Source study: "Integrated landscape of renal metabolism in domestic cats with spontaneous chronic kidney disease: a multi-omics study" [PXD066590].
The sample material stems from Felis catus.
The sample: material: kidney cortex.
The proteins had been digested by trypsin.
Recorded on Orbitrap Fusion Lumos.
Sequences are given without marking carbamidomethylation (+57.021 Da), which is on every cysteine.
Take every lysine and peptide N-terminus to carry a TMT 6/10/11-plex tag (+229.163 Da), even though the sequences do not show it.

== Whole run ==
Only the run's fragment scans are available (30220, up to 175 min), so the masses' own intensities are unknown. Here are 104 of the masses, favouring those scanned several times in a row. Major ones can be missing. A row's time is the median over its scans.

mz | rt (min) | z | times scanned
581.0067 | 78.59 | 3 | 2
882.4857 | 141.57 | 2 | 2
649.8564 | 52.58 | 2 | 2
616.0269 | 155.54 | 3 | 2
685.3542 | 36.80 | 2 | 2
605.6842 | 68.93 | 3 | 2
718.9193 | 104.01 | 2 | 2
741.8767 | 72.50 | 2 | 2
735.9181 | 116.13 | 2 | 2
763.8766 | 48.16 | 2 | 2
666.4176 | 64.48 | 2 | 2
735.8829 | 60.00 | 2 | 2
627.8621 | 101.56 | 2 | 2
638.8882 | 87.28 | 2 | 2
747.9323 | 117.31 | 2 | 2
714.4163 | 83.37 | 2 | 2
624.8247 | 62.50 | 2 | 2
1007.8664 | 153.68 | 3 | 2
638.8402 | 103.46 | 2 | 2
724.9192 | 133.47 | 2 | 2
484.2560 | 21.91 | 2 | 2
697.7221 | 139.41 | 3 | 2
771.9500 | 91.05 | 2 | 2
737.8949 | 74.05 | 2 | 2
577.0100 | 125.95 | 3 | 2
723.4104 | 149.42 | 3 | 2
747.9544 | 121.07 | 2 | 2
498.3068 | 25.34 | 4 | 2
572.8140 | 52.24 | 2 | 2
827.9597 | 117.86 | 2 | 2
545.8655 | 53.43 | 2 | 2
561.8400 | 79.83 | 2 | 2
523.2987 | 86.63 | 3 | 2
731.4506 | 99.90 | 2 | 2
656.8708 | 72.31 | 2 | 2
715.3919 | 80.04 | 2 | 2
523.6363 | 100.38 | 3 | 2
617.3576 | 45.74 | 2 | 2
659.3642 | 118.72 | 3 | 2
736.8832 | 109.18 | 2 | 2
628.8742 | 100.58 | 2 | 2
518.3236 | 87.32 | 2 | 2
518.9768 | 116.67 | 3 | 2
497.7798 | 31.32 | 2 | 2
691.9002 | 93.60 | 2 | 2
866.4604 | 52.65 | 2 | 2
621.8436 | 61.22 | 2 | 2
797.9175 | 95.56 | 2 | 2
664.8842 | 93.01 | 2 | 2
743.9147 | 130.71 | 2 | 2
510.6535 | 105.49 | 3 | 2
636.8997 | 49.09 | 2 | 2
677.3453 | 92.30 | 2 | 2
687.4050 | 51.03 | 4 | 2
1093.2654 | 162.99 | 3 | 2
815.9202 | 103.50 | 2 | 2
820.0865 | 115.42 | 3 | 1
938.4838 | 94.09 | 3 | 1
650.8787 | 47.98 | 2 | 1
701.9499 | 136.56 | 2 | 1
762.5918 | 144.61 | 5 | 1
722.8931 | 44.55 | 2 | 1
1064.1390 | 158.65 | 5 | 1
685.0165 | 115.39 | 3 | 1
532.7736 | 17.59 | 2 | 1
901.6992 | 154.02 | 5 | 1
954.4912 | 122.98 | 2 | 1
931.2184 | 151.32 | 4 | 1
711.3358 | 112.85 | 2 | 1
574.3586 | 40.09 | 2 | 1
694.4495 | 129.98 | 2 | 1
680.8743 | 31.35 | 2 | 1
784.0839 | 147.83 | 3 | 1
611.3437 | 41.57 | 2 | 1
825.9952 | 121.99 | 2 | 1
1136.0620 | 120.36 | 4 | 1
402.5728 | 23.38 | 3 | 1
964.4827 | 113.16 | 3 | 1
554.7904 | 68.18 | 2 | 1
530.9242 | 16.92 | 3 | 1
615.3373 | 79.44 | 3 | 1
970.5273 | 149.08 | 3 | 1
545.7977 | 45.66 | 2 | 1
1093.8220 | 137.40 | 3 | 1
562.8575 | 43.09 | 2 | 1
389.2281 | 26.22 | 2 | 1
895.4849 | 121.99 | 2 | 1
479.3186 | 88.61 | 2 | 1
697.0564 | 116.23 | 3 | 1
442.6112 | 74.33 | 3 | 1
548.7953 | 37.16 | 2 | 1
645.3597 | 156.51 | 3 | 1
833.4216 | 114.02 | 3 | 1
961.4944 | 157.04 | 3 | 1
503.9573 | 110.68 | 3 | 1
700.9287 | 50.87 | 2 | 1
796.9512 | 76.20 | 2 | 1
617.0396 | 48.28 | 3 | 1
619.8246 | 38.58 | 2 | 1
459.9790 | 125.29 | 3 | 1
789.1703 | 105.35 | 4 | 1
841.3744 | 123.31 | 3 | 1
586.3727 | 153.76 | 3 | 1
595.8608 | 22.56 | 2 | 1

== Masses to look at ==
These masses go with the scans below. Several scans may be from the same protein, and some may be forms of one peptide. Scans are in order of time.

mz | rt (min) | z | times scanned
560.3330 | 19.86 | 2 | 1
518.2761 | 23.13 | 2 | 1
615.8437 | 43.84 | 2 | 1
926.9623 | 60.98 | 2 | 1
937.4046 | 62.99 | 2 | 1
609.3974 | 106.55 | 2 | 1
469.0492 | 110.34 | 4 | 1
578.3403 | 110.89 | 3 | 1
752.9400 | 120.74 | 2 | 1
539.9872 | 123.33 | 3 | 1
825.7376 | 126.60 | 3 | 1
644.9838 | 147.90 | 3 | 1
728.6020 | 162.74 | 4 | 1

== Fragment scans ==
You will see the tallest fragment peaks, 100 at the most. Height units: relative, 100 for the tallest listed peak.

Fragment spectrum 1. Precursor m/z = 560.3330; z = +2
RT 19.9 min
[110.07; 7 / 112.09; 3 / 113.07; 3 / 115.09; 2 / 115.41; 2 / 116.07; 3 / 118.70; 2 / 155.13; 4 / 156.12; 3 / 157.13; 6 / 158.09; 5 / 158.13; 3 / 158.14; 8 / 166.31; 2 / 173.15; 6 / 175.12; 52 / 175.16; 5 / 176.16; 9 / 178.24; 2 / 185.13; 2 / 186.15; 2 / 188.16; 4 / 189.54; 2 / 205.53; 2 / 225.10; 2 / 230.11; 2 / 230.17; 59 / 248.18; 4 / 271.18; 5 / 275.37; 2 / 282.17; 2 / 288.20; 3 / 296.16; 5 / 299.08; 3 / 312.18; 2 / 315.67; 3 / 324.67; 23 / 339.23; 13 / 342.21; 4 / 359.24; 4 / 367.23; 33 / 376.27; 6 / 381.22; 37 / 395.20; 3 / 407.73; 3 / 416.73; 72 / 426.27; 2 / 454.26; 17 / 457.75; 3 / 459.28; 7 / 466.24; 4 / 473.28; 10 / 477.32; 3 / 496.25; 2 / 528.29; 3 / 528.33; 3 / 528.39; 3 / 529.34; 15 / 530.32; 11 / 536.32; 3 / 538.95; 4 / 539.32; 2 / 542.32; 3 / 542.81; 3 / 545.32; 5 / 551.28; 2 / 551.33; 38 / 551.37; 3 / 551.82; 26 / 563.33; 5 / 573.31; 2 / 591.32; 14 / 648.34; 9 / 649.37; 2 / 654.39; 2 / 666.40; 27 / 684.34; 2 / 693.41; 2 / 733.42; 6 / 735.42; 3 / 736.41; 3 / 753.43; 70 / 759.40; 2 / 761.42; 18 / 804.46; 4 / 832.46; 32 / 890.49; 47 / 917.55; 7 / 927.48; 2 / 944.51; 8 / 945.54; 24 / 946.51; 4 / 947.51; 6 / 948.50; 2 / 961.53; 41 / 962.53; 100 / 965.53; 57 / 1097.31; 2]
Call: HSHGLALR
Certainty: very high, 99%
What each peak is:
416.73 b6++
753.43 y7
230.17 cleaved tag
175.12 y1
551.33 precursor-H2O++
381.22 b5++
367.23 b1
832.46 b6
666.40 y6
551.82 precursor-NH3++
945.54 b7
324.67 b4++
761.42 b5
454.26 b2
529.34 y5
591.32 b3
339.23 a1
473.28 b7++
648.34 b4
110.07 imm(H)
917.55 a7
157.13 internal LA-CO
733.42 a5
271.18 y2-NH3
563.33 a3
158.09 y1-NH3
804.46 a6
342.21 y3-NH3
359.24 y3
112.09 imm(R-NH3)
735.42 y7-H2O
315.67 b4-H2O++
736.41 y7-NH3
288.20 y2
407.73 b6-H2O++
395.20 internal SHGL
573.31 b3-H2O
649.37 y6-NH3
426.27 a2
185.13 internal LA
225.10 internal SH

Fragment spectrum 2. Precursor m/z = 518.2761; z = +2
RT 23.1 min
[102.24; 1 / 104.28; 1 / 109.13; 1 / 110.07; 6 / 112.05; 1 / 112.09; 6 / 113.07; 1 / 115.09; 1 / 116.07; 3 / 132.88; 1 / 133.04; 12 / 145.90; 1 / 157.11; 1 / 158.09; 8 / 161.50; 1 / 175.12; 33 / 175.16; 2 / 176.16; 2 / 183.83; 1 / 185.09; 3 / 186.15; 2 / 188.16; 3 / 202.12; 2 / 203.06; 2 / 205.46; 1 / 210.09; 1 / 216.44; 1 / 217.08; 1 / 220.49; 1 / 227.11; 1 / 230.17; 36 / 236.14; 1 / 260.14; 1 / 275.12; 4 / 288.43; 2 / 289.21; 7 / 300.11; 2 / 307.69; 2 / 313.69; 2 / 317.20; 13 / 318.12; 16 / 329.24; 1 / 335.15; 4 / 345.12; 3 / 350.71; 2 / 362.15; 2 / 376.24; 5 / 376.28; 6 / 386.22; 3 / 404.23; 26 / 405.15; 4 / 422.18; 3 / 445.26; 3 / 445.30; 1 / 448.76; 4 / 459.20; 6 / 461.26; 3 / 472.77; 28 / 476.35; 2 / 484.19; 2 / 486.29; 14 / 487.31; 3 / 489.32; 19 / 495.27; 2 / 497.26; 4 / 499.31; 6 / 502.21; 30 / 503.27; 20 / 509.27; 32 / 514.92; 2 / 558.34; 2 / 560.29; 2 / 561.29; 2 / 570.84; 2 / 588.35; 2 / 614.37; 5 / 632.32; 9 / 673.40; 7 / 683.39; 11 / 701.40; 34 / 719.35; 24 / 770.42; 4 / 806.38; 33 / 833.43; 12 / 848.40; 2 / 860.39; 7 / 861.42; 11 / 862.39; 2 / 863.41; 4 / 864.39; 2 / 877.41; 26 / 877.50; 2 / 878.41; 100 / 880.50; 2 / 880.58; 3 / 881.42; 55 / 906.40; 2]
Call: SSLPSCR
Certainty: high, 90%
What each peak is:
230.17 cleaved tag
701.40 b5
175.12 y1
509.27 precursor-H2O++
502.21 y4-NH3
404.23 b2
719.35 y6
489.32 a3
318.12 y2-NH3
317.20 b1
133.04 imm(C(cam))
833.43 a6
861.42 b6
683.39 b5-H2O
632.32 y5
158.09 y1-NH3
289.21 a1
673.40 a5
499.31 b3-H2O
112.09 imm(R-NH3)
376.24 a2
614.37 b4
335.15 y2
405.15 y3-NH3
386.22 b2-H2O
345.12 internal PSC
422.18 y3
157.11 y1-H2O

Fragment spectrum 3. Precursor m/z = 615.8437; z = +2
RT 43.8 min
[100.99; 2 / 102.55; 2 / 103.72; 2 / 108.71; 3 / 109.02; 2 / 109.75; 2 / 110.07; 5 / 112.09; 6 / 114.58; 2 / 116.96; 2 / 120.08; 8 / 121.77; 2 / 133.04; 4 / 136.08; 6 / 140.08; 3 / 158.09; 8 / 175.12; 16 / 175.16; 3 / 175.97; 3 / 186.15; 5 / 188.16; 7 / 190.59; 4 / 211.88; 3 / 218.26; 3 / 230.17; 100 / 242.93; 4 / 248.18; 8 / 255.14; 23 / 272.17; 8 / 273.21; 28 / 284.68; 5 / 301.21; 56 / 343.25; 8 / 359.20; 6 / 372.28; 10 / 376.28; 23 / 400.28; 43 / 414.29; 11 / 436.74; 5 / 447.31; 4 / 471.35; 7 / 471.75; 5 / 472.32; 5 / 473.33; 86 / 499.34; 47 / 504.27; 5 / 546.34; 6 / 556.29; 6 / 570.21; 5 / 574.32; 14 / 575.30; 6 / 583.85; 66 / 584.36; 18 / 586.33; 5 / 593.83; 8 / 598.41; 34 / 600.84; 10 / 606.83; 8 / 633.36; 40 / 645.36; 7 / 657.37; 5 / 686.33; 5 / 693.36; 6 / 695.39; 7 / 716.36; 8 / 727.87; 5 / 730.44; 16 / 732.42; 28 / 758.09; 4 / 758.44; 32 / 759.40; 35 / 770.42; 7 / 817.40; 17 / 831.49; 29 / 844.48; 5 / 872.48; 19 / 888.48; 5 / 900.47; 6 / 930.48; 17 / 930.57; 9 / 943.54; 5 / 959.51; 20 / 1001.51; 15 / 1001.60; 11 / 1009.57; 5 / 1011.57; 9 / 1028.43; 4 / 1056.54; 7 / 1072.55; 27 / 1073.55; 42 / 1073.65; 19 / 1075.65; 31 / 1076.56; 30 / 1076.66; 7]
Call: ALCANLSPR
Certainty: very high, 99%
What each peak is:
230.17 cleaved tag
301.21 b1
759.40 b5
273.21 a1
255.14 y2-NH3
959.51 b7
872.48 b6
930.48 y8
817.40 y7
175.12 y1
574.32 b3
414.29 b2
272.17 y2
158.09 y1-NH3
645.36 b4
359.20 y3
112.09 imm(R-NH3)
657.37 y6
586.33 y5
133.04 imm(C(cam))

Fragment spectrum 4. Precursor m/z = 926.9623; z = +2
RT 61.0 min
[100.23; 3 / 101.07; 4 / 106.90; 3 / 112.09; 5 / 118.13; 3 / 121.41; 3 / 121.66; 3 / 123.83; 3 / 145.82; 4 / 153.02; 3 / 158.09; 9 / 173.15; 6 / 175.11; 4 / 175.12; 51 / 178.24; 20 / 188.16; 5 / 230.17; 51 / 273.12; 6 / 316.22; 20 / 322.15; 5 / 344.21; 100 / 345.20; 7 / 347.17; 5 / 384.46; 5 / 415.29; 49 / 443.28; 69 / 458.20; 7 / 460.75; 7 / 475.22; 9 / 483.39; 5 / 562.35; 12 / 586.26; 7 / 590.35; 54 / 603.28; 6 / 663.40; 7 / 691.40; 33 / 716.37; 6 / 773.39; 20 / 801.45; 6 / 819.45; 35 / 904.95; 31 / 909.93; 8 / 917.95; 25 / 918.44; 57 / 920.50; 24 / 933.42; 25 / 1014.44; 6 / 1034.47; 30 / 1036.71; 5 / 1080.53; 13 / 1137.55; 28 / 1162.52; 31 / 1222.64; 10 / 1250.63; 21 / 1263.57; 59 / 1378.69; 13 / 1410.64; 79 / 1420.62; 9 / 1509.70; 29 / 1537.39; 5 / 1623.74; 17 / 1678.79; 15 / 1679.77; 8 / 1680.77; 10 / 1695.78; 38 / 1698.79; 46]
Call: NVFTQTCGLQQGDR
Certainty: very high, 99%
What each peak is:
344.21 b1
1410.64 y12
443.28 b2
1263.57 y11
918.44 precursor-NH3++
590.35 b3
230.17 cleaved tag
175.12 y1
415.29 a2
819.45 b5
691.40 b4
1162.52 y10
1034.47 y9
1509.70 y13
1137.55 b8
917.95 precursor-H2O++
933.42 y8
920.50 b6
1250.63 b9
316.22 a1
773.39 y7
1678.79 b13
1378.69 b10
1080.53 b7
562.35 a3
1222.64 a9
475.22 y4
158.09 y1-NH3
586.26 y5-NH3
458.20 y4-NH3
663.40 a4
603.28 y5
801.45 b5-H2O
716.37 y6
273.12 y2-NH3
112.09 imm(R-NH3)
347.17 y3
101.07 imm(Q)

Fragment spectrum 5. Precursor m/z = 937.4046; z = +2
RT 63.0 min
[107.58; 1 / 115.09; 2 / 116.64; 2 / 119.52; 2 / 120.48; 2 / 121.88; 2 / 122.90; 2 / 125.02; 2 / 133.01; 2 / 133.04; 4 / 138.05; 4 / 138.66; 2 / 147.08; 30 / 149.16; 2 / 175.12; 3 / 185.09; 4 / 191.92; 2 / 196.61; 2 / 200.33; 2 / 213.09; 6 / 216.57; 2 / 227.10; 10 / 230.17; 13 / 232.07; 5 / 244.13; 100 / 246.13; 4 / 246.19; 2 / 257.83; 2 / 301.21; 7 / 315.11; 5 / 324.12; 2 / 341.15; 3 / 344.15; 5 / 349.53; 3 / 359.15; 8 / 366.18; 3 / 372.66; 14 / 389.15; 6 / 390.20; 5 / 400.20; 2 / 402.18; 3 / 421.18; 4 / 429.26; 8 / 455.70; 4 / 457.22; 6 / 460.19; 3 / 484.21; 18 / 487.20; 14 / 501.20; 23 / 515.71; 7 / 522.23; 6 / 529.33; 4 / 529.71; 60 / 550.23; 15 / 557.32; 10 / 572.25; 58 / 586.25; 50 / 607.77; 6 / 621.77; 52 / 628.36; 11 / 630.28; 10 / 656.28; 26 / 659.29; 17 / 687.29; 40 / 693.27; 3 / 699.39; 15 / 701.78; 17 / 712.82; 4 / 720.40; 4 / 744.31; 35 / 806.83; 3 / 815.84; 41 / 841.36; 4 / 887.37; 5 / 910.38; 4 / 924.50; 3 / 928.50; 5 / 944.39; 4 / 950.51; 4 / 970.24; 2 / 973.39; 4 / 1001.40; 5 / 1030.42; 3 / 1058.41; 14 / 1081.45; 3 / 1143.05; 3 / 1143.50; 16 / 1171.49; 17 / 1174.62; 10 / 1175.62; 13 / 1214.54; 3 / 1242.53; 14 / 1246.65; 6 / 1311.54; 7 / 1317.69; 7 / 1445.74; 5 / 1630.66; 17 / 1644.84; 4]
Call: CCHGPCGLACLDPQ
Certainty: very high, 99%
What each peak is:
244.13 y2
529.71 b7++
621.77 b9++
586.25 b8++
815.84 b12++
687.29 b3
744.31 b4
147.08 y1
1171.49 b8
659.29 a3
701.78 b10++
1630.66 b12
1143.50 a8
550.23 b2
1058.41 b7
1242.53 b9
230.17 cleaved tag
227.10 y2-NH3
359.15 y3
389.15 internal CLD
213.09 internal DP
522.23 a2
390.20 b1
315.11 internal GPC
232.07 internal AC
133.04 imm(C(cam))
185.09 internal DP-CO
841.36 b5
806.83 b12-H2O++
1214.54 a9
402.18 internal CGLA
341.15 y3-H2O
1030.42 a7
460.19 internal ACLD

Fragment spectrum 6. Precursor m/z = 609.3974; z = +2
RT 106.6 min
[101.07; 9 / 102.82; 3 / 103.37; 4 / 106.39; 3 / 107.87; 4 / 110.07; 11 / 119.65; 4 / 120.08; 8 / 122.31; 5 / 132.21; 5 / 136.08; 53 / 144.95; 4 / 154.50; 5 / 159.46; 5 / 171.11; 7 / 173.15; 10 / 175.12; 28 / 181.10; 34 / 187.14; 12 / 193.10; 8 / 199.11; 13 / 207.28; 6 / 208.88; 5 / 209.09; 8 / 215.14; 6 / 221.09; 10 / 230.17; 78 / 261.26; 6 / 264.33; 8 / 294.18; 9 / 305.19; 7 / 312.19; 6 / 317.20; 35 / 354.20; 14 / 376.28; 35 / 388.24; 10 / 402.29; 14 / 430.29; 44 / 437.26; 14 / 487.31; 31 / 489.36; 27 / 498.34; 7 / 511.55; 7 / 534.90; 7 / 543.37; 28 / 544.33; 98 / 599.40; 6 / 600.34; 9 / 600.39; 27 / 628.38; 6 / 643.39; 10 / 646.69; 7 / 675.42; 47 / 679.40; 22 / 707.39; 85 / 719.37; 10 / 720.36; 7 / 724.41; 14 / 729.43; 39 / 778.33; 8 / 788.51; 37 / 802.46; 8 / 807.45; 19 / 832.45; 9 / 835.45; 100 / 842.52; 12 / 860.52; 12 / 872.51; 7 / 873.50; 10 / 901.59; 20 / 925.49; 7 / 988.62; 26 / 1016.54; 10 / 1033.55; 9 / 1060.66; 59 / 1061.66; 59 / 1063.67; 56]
Call: SILGELK
Certainty: high, 85%
What each peak is:
230.17 cleaved tag
675.42 y4
430.29 b2
729.43 b5
788.51 y5
317.20 b1
376.28 y1
543.37 b3
489.36 y2
600.39 b4
901.59 y6
402.29 a2
842.52 b6

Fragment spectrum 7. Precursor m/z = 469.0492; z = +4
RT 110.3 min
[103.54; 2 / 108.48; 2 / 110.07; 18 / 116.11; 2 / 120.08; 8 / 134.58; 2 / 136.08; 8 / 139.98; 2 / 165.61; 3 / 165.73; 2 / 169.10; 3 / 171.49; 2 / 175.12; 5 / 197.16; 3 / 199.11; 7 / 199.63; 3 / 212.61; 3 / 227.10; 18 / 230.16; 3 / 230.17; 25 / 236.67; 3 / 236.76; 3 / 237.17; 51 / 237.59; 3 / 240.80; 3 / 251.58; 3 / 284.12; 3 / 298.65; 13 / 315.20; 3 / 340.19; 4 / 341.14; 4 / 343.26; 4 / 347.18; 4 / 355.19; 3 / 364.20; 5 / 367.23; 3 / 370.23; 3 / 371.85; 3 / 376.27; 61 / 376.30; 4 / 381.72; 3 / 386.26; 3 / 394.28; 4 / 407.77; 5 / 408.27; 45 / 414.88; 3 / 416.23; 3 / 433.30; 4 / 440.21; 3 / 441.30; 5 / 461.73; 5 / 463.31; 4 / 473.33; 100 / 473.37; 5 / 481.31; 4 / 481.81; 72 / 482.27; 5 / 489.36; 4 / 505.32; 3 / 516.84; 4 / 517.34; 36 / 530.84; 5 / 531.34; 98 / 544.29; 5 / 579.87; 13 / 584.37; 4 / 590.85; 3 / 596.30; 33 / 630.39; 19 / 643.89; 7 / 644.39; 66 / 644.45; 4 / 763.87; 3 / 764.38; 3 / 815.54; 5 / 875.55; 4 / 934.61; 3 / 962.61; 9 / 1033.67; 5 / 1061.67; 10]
Call: KVEFVPELPK
Certainty: very high, 99%
What each peak is:
473.33 y2
531.34 b5++
481.81 b4++
644.39 b7++
376.27 y1
237.17 y2++
408.27 b3++
230.17 cleaved tag
227.10 internal PE
579.87 b6++
1061.67 b5
962.61 b4
120.08 imm(F)
199.11 internal PE-CO
815.54 b3
340.19 internal PEL
934.61 a4

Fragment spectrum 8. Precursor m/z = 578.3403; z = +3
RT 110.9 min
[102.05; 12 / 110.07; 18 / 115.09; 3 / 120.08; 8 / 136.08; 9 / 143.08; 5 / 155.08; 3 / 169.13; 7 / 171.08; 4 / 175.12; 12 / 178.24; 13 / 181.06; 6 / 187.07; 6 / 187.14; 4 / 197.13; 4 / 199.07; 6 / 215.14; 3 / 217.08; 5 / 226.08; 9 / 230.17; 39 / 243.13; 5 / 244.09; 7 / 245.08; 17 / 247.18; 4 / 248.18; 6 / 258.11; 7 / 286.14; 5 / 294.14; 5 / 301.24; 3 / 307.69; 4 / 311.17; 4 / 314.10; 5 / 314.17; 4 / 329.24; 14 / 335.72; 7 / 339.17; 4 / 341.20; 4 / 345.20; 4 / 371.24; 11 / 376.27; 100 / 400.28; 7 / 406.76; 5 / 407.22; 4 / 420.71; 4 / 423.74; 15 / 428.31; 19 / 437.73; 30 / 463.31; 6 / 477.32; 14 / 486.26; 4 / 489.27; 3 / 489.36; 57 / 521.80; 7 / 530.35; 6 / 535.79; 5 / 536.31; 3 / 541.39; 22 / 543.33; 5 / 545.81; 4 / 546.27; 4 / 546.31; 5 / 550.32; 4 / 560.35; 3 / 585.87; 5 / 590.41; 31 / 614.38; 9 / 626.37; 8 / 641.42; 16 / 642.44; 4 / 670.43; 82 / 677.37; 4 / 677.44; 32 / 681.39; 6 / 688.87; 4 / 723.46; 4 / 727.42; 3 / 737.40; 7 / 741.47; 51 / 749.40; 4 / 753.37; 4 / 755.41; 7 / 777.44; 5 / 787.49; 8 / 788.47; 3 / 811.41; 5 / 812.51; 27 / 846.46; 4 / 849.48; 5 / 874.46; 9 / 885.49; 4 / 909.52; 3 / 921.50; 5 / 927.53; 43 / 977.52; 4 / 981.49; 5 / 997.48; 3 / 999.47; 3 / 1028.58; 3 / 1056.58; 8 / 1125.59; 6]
Call: VVLEAADESTLK
Certainty: very high, 99%
What each peak is:
376.27 y1
670.43 b4
489.36 y2
741.47 b5
927.53 b7
230.17 cleaved tag
677.44 y4
590.41 y3
812.51 b6
541.39 b3
428.31 b2
245.08 internal DE
329.24 b1
102.05 imm(E)
1056.58 b8
258.11 internal AAD
1125.59 b9-H2O
187.07 internal AD
199.07 internal ES-H2O
243.13 internal LE
217.08 internal ES
143.08 internal AA
642.44 a4
197.13 internal TL-H2O
723.46 b5-H2O
187.14 internal TL-CO
314.17 internal LEA
215.14 internal TL
115.09 internal AA-CO
788.47 y5-H2O
909.52 b7-H2O
301.24 a1
1028.58 a8

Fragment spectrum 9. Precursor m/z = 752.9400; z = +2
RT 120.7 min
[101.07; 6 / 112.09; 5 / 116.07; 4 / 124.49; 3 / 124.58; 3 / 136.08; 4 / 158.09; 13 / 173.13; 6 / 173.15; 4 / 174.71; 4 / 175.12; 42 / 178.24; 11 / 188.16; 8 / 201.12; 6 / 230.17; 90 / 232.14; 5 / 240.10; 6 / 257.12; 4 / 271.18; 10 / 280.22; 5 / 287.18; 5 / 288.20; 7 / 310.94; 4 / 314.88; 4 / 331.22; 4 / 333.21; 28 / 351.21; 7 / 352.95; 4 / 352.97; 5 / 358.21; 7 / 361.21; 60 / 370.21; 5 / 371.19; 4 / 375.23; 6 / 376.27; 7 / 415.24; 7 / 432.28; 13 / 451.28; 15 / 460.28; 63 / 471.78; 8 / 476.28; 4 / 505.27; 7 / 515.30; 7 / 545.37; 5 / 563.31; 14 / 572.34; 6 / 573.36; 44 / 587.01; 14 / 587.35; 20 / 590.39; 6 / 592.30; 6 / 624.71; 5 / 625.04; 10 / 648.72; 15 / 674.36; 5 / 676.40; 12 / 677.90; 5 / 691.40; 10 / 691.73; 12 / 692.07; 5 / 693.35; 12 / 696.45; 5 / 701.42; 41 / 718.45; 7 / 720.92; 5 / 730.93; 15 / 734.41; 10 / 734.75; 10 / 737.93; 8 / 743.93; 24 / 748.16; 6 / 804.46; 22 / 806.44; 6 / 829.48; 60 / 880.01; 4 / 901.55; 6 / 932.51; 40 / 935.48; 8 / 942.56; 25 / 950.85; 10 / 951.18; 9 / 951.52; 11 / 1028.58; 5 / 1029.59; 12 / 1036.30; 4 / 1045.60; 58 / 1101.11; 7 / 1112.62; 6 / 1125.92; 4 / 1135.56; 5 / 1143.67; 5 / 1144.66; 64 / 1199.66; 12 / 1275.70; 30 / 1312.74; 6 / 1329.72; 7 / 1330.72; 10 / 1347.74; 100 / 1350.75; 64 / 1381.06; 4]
Call: MVLQQISTSLR
Certainty: very high, 99%
What each peak is:
230.17 cleaved tag
1144.66 y10
460.28 b2
361.21 b1
829.48 b5
1045.60 y9
573.36 b3
175.12 y1
701.42 b4
932.51 y8
333.21 a1
942.56 b6
743.93 precursor-H2O++
804.46 y7
563.31 y5
432.28 a2
158.09 y1-NH3
1199.66 b9-H2O
1029.59 b7
676.40 y6
271.18 y2-NH3
288.20 y2
358.21 y3-NH3
375.23 y3
201.12 internal IS
173.13 internal IS-CO
1312.74 b10-H2O
101.07 imm(Q)
1112.62 b8-H2O
545.37 a3
1028.58 y9-NH3
370.21 internal LQQ
112.09 imm(R-NH3)
476.28 y4
257.12 internal QQ

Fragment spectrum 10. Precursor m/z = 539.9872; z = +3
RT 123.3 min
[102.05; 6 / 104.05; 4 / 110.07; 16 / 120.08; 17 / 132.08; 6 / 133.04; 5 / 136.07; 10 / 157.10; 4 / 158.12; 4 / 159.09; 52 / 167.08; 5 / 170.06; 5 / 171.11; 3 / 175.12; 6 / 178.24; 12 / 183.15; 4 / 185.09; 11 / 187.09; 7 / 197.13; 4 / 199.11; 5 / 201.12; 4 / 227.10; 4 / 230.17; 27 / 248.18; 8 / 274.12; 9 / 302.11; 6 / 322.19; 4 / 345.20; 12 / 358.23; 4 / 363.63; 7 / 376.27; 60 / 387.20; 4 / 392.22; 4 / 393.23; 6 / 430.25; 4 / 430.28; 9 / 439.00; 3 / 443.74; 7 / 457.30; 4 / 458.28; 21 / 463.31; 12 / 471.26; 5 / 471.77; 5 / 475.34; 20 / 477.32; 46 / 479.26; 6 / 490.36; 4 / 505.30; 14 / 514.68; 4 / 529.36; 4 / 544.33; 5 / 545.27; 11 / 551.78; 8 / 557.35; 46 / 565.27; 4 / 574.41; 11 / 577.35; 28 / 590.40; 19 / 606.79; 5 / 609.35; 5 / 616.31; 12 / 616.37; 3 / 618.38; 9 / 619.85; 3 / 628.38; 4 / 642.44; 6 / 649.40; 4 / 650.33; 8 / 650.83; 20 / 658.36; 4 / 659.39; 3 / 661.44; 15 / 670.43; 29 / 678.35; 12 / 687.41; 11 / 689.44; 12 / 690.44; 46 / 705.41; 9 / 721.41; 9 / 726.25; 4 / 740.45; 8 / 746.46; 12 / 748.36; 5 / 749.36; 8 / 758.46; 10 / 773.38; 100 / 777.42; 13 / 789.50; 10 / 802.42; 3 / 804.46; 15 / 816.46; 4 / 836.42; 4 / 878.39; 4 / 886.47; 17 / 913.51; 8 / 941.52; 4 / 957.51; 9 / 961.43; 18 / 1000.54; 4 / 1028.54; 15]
Call: EADLDIAAITK
Certainty: very high, 99%
What each peak is:
773.38 b5
376.27 y1
477.32 y2
230.17 cleaved tag
590.40 y3
886.47 b6
1028.54 b8
661.44 y4
545.27 b3
957.51 b7
102.05 imm(E)
430.25 b2
658.36 b4
358.23 y5-NH3++

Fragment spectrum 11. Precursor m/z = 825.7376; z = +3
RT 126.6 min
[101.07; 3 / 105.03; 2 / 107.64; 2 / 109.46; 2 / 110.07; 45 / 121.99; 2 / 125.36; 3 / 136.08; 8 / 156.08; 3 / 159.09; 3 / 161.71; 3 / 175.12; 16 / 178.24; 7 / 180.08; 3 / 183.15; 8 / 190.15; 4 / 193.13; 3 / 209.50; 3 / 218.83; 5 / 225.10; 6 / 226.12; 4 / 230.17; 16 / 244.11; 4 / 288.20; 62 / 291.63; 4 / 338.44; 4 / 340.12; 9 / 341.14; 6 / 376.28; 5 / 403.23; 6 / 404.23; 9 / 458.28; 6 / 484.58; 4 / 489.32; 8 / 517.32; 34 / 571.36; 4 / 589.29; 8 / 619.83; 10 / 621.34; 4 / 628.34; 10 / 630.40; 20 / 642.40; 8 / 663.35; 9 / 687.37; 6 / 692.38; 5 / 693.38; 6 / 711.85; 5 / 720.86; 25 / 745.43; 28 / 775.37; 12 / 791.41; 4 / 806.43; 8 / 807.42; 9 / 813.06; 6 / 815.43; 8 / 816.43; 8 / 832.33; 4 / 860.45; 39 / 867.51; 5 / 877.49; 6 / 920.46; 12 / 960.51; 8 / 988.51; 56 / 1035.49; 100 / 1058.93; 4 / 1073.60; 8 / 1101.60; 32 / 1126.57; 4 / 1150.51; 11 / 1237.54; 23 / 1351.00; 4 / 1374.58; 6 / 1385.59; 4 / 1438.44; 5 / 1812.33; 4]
Call: SSILDDQLHSDPYWGEDLR
Certainty: very high, 99%
What each peak is:
1035.49 y8
288.20 y2
988.51 b7
110.07 imm(H)
860.45 b6
517.32 b3
1101.60 b8
745.43 b5
720.86 b11++
1237.54 y10
630.40 b4
175.12 y1
230.17 cleaved tag
775.37 y6
1150.51 y9
619.83 b9++
404.23 b2
340.12 internal HSD
663.35 b10++
489.32 a3
589.29 y5
136.08 imm(Y)
1073.60 a8
403.23 y3
225.10 internal HS
711.85 b11-H2O++
159.09 imm(W)
101.07 imm(Q)
Probably co-isolated: DLYANNVLSGGTTM[Oxidation]YPGIADR [z=3] - b2 458.28, b3 621.34, y6 628.34, b4 692.38, b5 806.43, b6 920.46

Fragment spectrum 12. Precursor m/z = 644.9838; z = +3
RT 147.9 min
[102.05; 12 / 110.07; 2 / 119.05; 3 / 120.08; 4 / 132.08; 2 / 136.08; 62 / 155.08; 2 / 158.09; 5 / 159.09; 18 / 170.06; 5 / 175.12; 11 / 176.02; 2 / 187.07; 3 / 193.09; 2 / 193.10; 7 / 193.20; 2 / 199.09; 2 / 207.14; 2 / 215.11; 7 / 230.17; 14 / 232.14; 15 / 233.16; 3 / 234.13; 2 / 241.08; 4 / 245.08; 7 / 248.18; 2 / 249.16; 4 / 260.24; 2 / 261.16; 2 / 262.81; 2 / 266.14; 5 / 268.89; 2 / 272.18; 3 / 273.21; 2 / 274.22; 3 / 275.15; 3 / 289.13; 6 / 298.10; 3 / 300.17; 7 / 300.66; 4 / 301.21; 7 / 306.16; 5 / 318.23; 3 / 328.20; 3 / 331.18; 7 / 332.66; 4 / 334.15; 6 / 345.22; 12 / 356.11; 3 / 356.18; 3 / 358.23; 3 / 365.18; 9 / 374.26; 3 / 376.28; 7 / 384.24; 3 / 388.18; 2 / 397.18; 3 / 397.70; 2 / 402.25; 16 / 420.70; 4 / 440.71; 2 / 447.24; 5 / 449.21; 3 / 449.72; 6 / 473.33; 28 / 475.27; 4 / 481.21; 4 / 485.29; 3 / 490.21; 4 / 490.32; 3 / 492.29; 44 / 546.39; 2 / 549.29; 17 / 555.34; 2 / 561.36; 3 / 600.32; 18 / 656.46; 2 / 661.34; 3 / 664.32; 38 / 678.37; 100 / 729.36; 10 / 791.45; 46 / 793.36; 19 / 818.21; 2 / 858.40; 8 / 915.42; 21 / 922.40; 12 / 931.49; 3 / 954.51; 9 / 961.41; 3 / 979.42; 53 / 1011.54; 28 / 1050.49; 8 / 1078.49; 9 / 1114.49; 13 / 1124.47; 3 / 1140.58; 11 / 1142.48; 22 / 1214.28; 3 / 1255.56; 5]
Call: ATM[Oxidation]DEEGYIWFLGR
Certainty: very high, 99%
What each peak is:
678.37 y5
136.08 imm(Y)
979.42 b7
791.45 y6
492.29 y4
664.32 b4
1011.54 y8
1142.48 b8
915.42 b7-CH4SO
793.36 b5
600.32 b4-CH4SO
159.09 imm(W)
549.29 b3
402.25 b2
232.14 y2
230.17 cleaved tag
1114.49 a8
922.40 b6
102.05 imm(E)
345.22 y3
1140.58 y9
175.12 y1
729.36 b5-CH4SO
954.51 y7
1078.49 b8-CH4SO
858.40 b6-CH4SO
300.17 internal IW
301.21 b1
245.08 internal DE
215.11 y2-NH3
331.18 y5-NH3++
334.15 internal WF
306.16 internal WF-CO
1255.56 b9
447.24 internal IWF
158.09 y1-NH3
120.08 imm(F)
475.27 y4-NH3
661.34 y5-NH3
1124.47 b8-H2O
384.24 b2-H2O
328.20 y3-NH3
961.41 b7-H2O
485.29 b3-CH4SO
187.07 internal EG
272.18 internal IW-CO
233.16 internal FL-CO
374.26 a2
261.16 internal FL
273.21 a1

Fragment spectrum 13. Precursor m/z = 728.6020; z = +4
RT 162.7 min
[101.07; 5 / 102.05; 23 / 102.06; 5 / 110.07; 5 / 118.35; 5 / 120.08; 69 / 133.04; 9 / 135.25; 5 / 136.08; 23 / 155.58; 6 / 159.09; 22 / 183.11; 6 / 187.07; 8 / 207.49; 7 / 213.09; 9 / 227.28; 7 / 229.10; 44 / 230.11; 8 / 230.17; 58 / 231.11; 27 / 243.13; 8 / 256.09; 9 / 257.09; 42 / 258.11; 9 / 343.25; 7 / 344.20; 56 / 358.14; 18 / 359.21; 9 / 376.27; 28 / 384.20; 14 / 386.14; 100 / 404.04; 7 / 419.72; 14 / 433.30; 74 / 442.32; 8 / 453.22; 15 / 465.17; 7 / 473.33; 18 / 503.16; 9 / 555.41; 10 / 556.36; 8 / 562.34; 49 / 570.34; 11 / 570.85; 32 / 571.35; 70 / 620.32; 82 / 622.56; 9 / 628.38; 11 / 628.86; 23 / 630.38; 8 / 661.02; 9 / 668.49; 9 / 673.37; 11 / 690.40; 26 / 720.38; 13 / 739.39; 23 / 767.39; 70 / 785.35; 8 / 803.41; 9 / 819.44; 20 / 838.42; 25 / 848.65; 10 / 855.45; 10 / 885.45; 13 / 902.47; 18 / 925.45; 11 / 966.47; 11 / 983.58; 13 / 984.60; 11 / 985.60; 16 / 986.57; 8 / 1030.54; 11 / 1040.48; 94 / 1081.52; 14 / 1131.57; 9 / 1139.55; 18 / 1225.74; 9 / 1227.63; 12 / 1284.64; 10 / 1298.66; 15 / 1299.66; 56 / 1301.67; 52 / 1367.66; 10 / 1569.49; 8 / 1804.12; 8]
Call: EFNFASDVLDYWTQM[Oxidation]EQEGK
Certainty: very high, 99%
What each peak is:
1040.48 b7
620.32 b3
433.30 y2
767.39 b4
120.08 imm(F)
230.17 cleaved tag
562.34 y3
376.27 y1
690.40 y4
838.42 b5
102.05 imm(E)
739.39 a4
136.08 imm(Y)
159.09 imm(W)
819.44 y5
1139.55 b8
902.47 y6-CH4SO
966.47 y6
673.37 y4-NH3
925.45 b6
1030.54 y7-CH4SO
1367.66 b10
1131.57 y8-CH4SO
359.21 b1
465.17 internal DYW
101.07 imm(Q)

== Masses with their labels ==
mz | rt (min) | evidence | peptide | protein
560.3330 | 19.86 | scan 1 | HSHGLALR | ACSM1
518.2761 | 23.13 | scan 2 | SSLPSCR | ACSM1
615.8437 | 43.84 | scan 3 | ALCANLSPR | XPNPEP1
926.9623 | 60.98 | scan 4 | NVFTQTCGLQQGDR | ACSM1
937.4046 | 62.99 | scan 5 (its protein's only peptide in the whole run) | CCHGPCGLACLDPQ | PI3 (rests on one peptide)
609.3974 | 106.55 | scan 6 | SILGELK | XPNPEP1
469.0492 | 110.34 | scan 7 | KVEFVPELPK | ACSM1
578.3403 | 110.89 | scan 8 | VVLEAADESTLK | PTRHD1
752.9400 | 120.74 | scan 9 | MVLQQISTSLR | ACSM1
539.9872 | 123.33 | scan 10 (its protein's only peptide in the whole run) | EADLDIAAITK | NUP107 (rests on one peptide)
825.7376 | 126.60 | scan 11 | SSILDDQLHSDPYWGEDLR | SUN2
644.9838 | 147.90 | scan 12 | ATM[Oxidation]DEEGYIWFLGR | ACSM1
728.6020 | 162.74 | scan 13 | EFNFASDVLDYWTQM[Oxidation]EQEGK | ACSM1

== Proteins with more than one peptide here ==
- Scans 1, 2, 4, 7, 9, 12 and 13: 7 peptides of medium-chain acyl-CoA ligase (ACSM1, A0ABI7Z394). These scans cover residues 48-67, 100-113, 238-252, 323-333, 454-467 and 549-558 of its 577 residues.
- Scans 3 and 6: 2 peptides of X-prolyl aminopeptidase 1 (XPNPEP1, A0ABI7W044). These scans cover residues 318-333 of its 671 residues.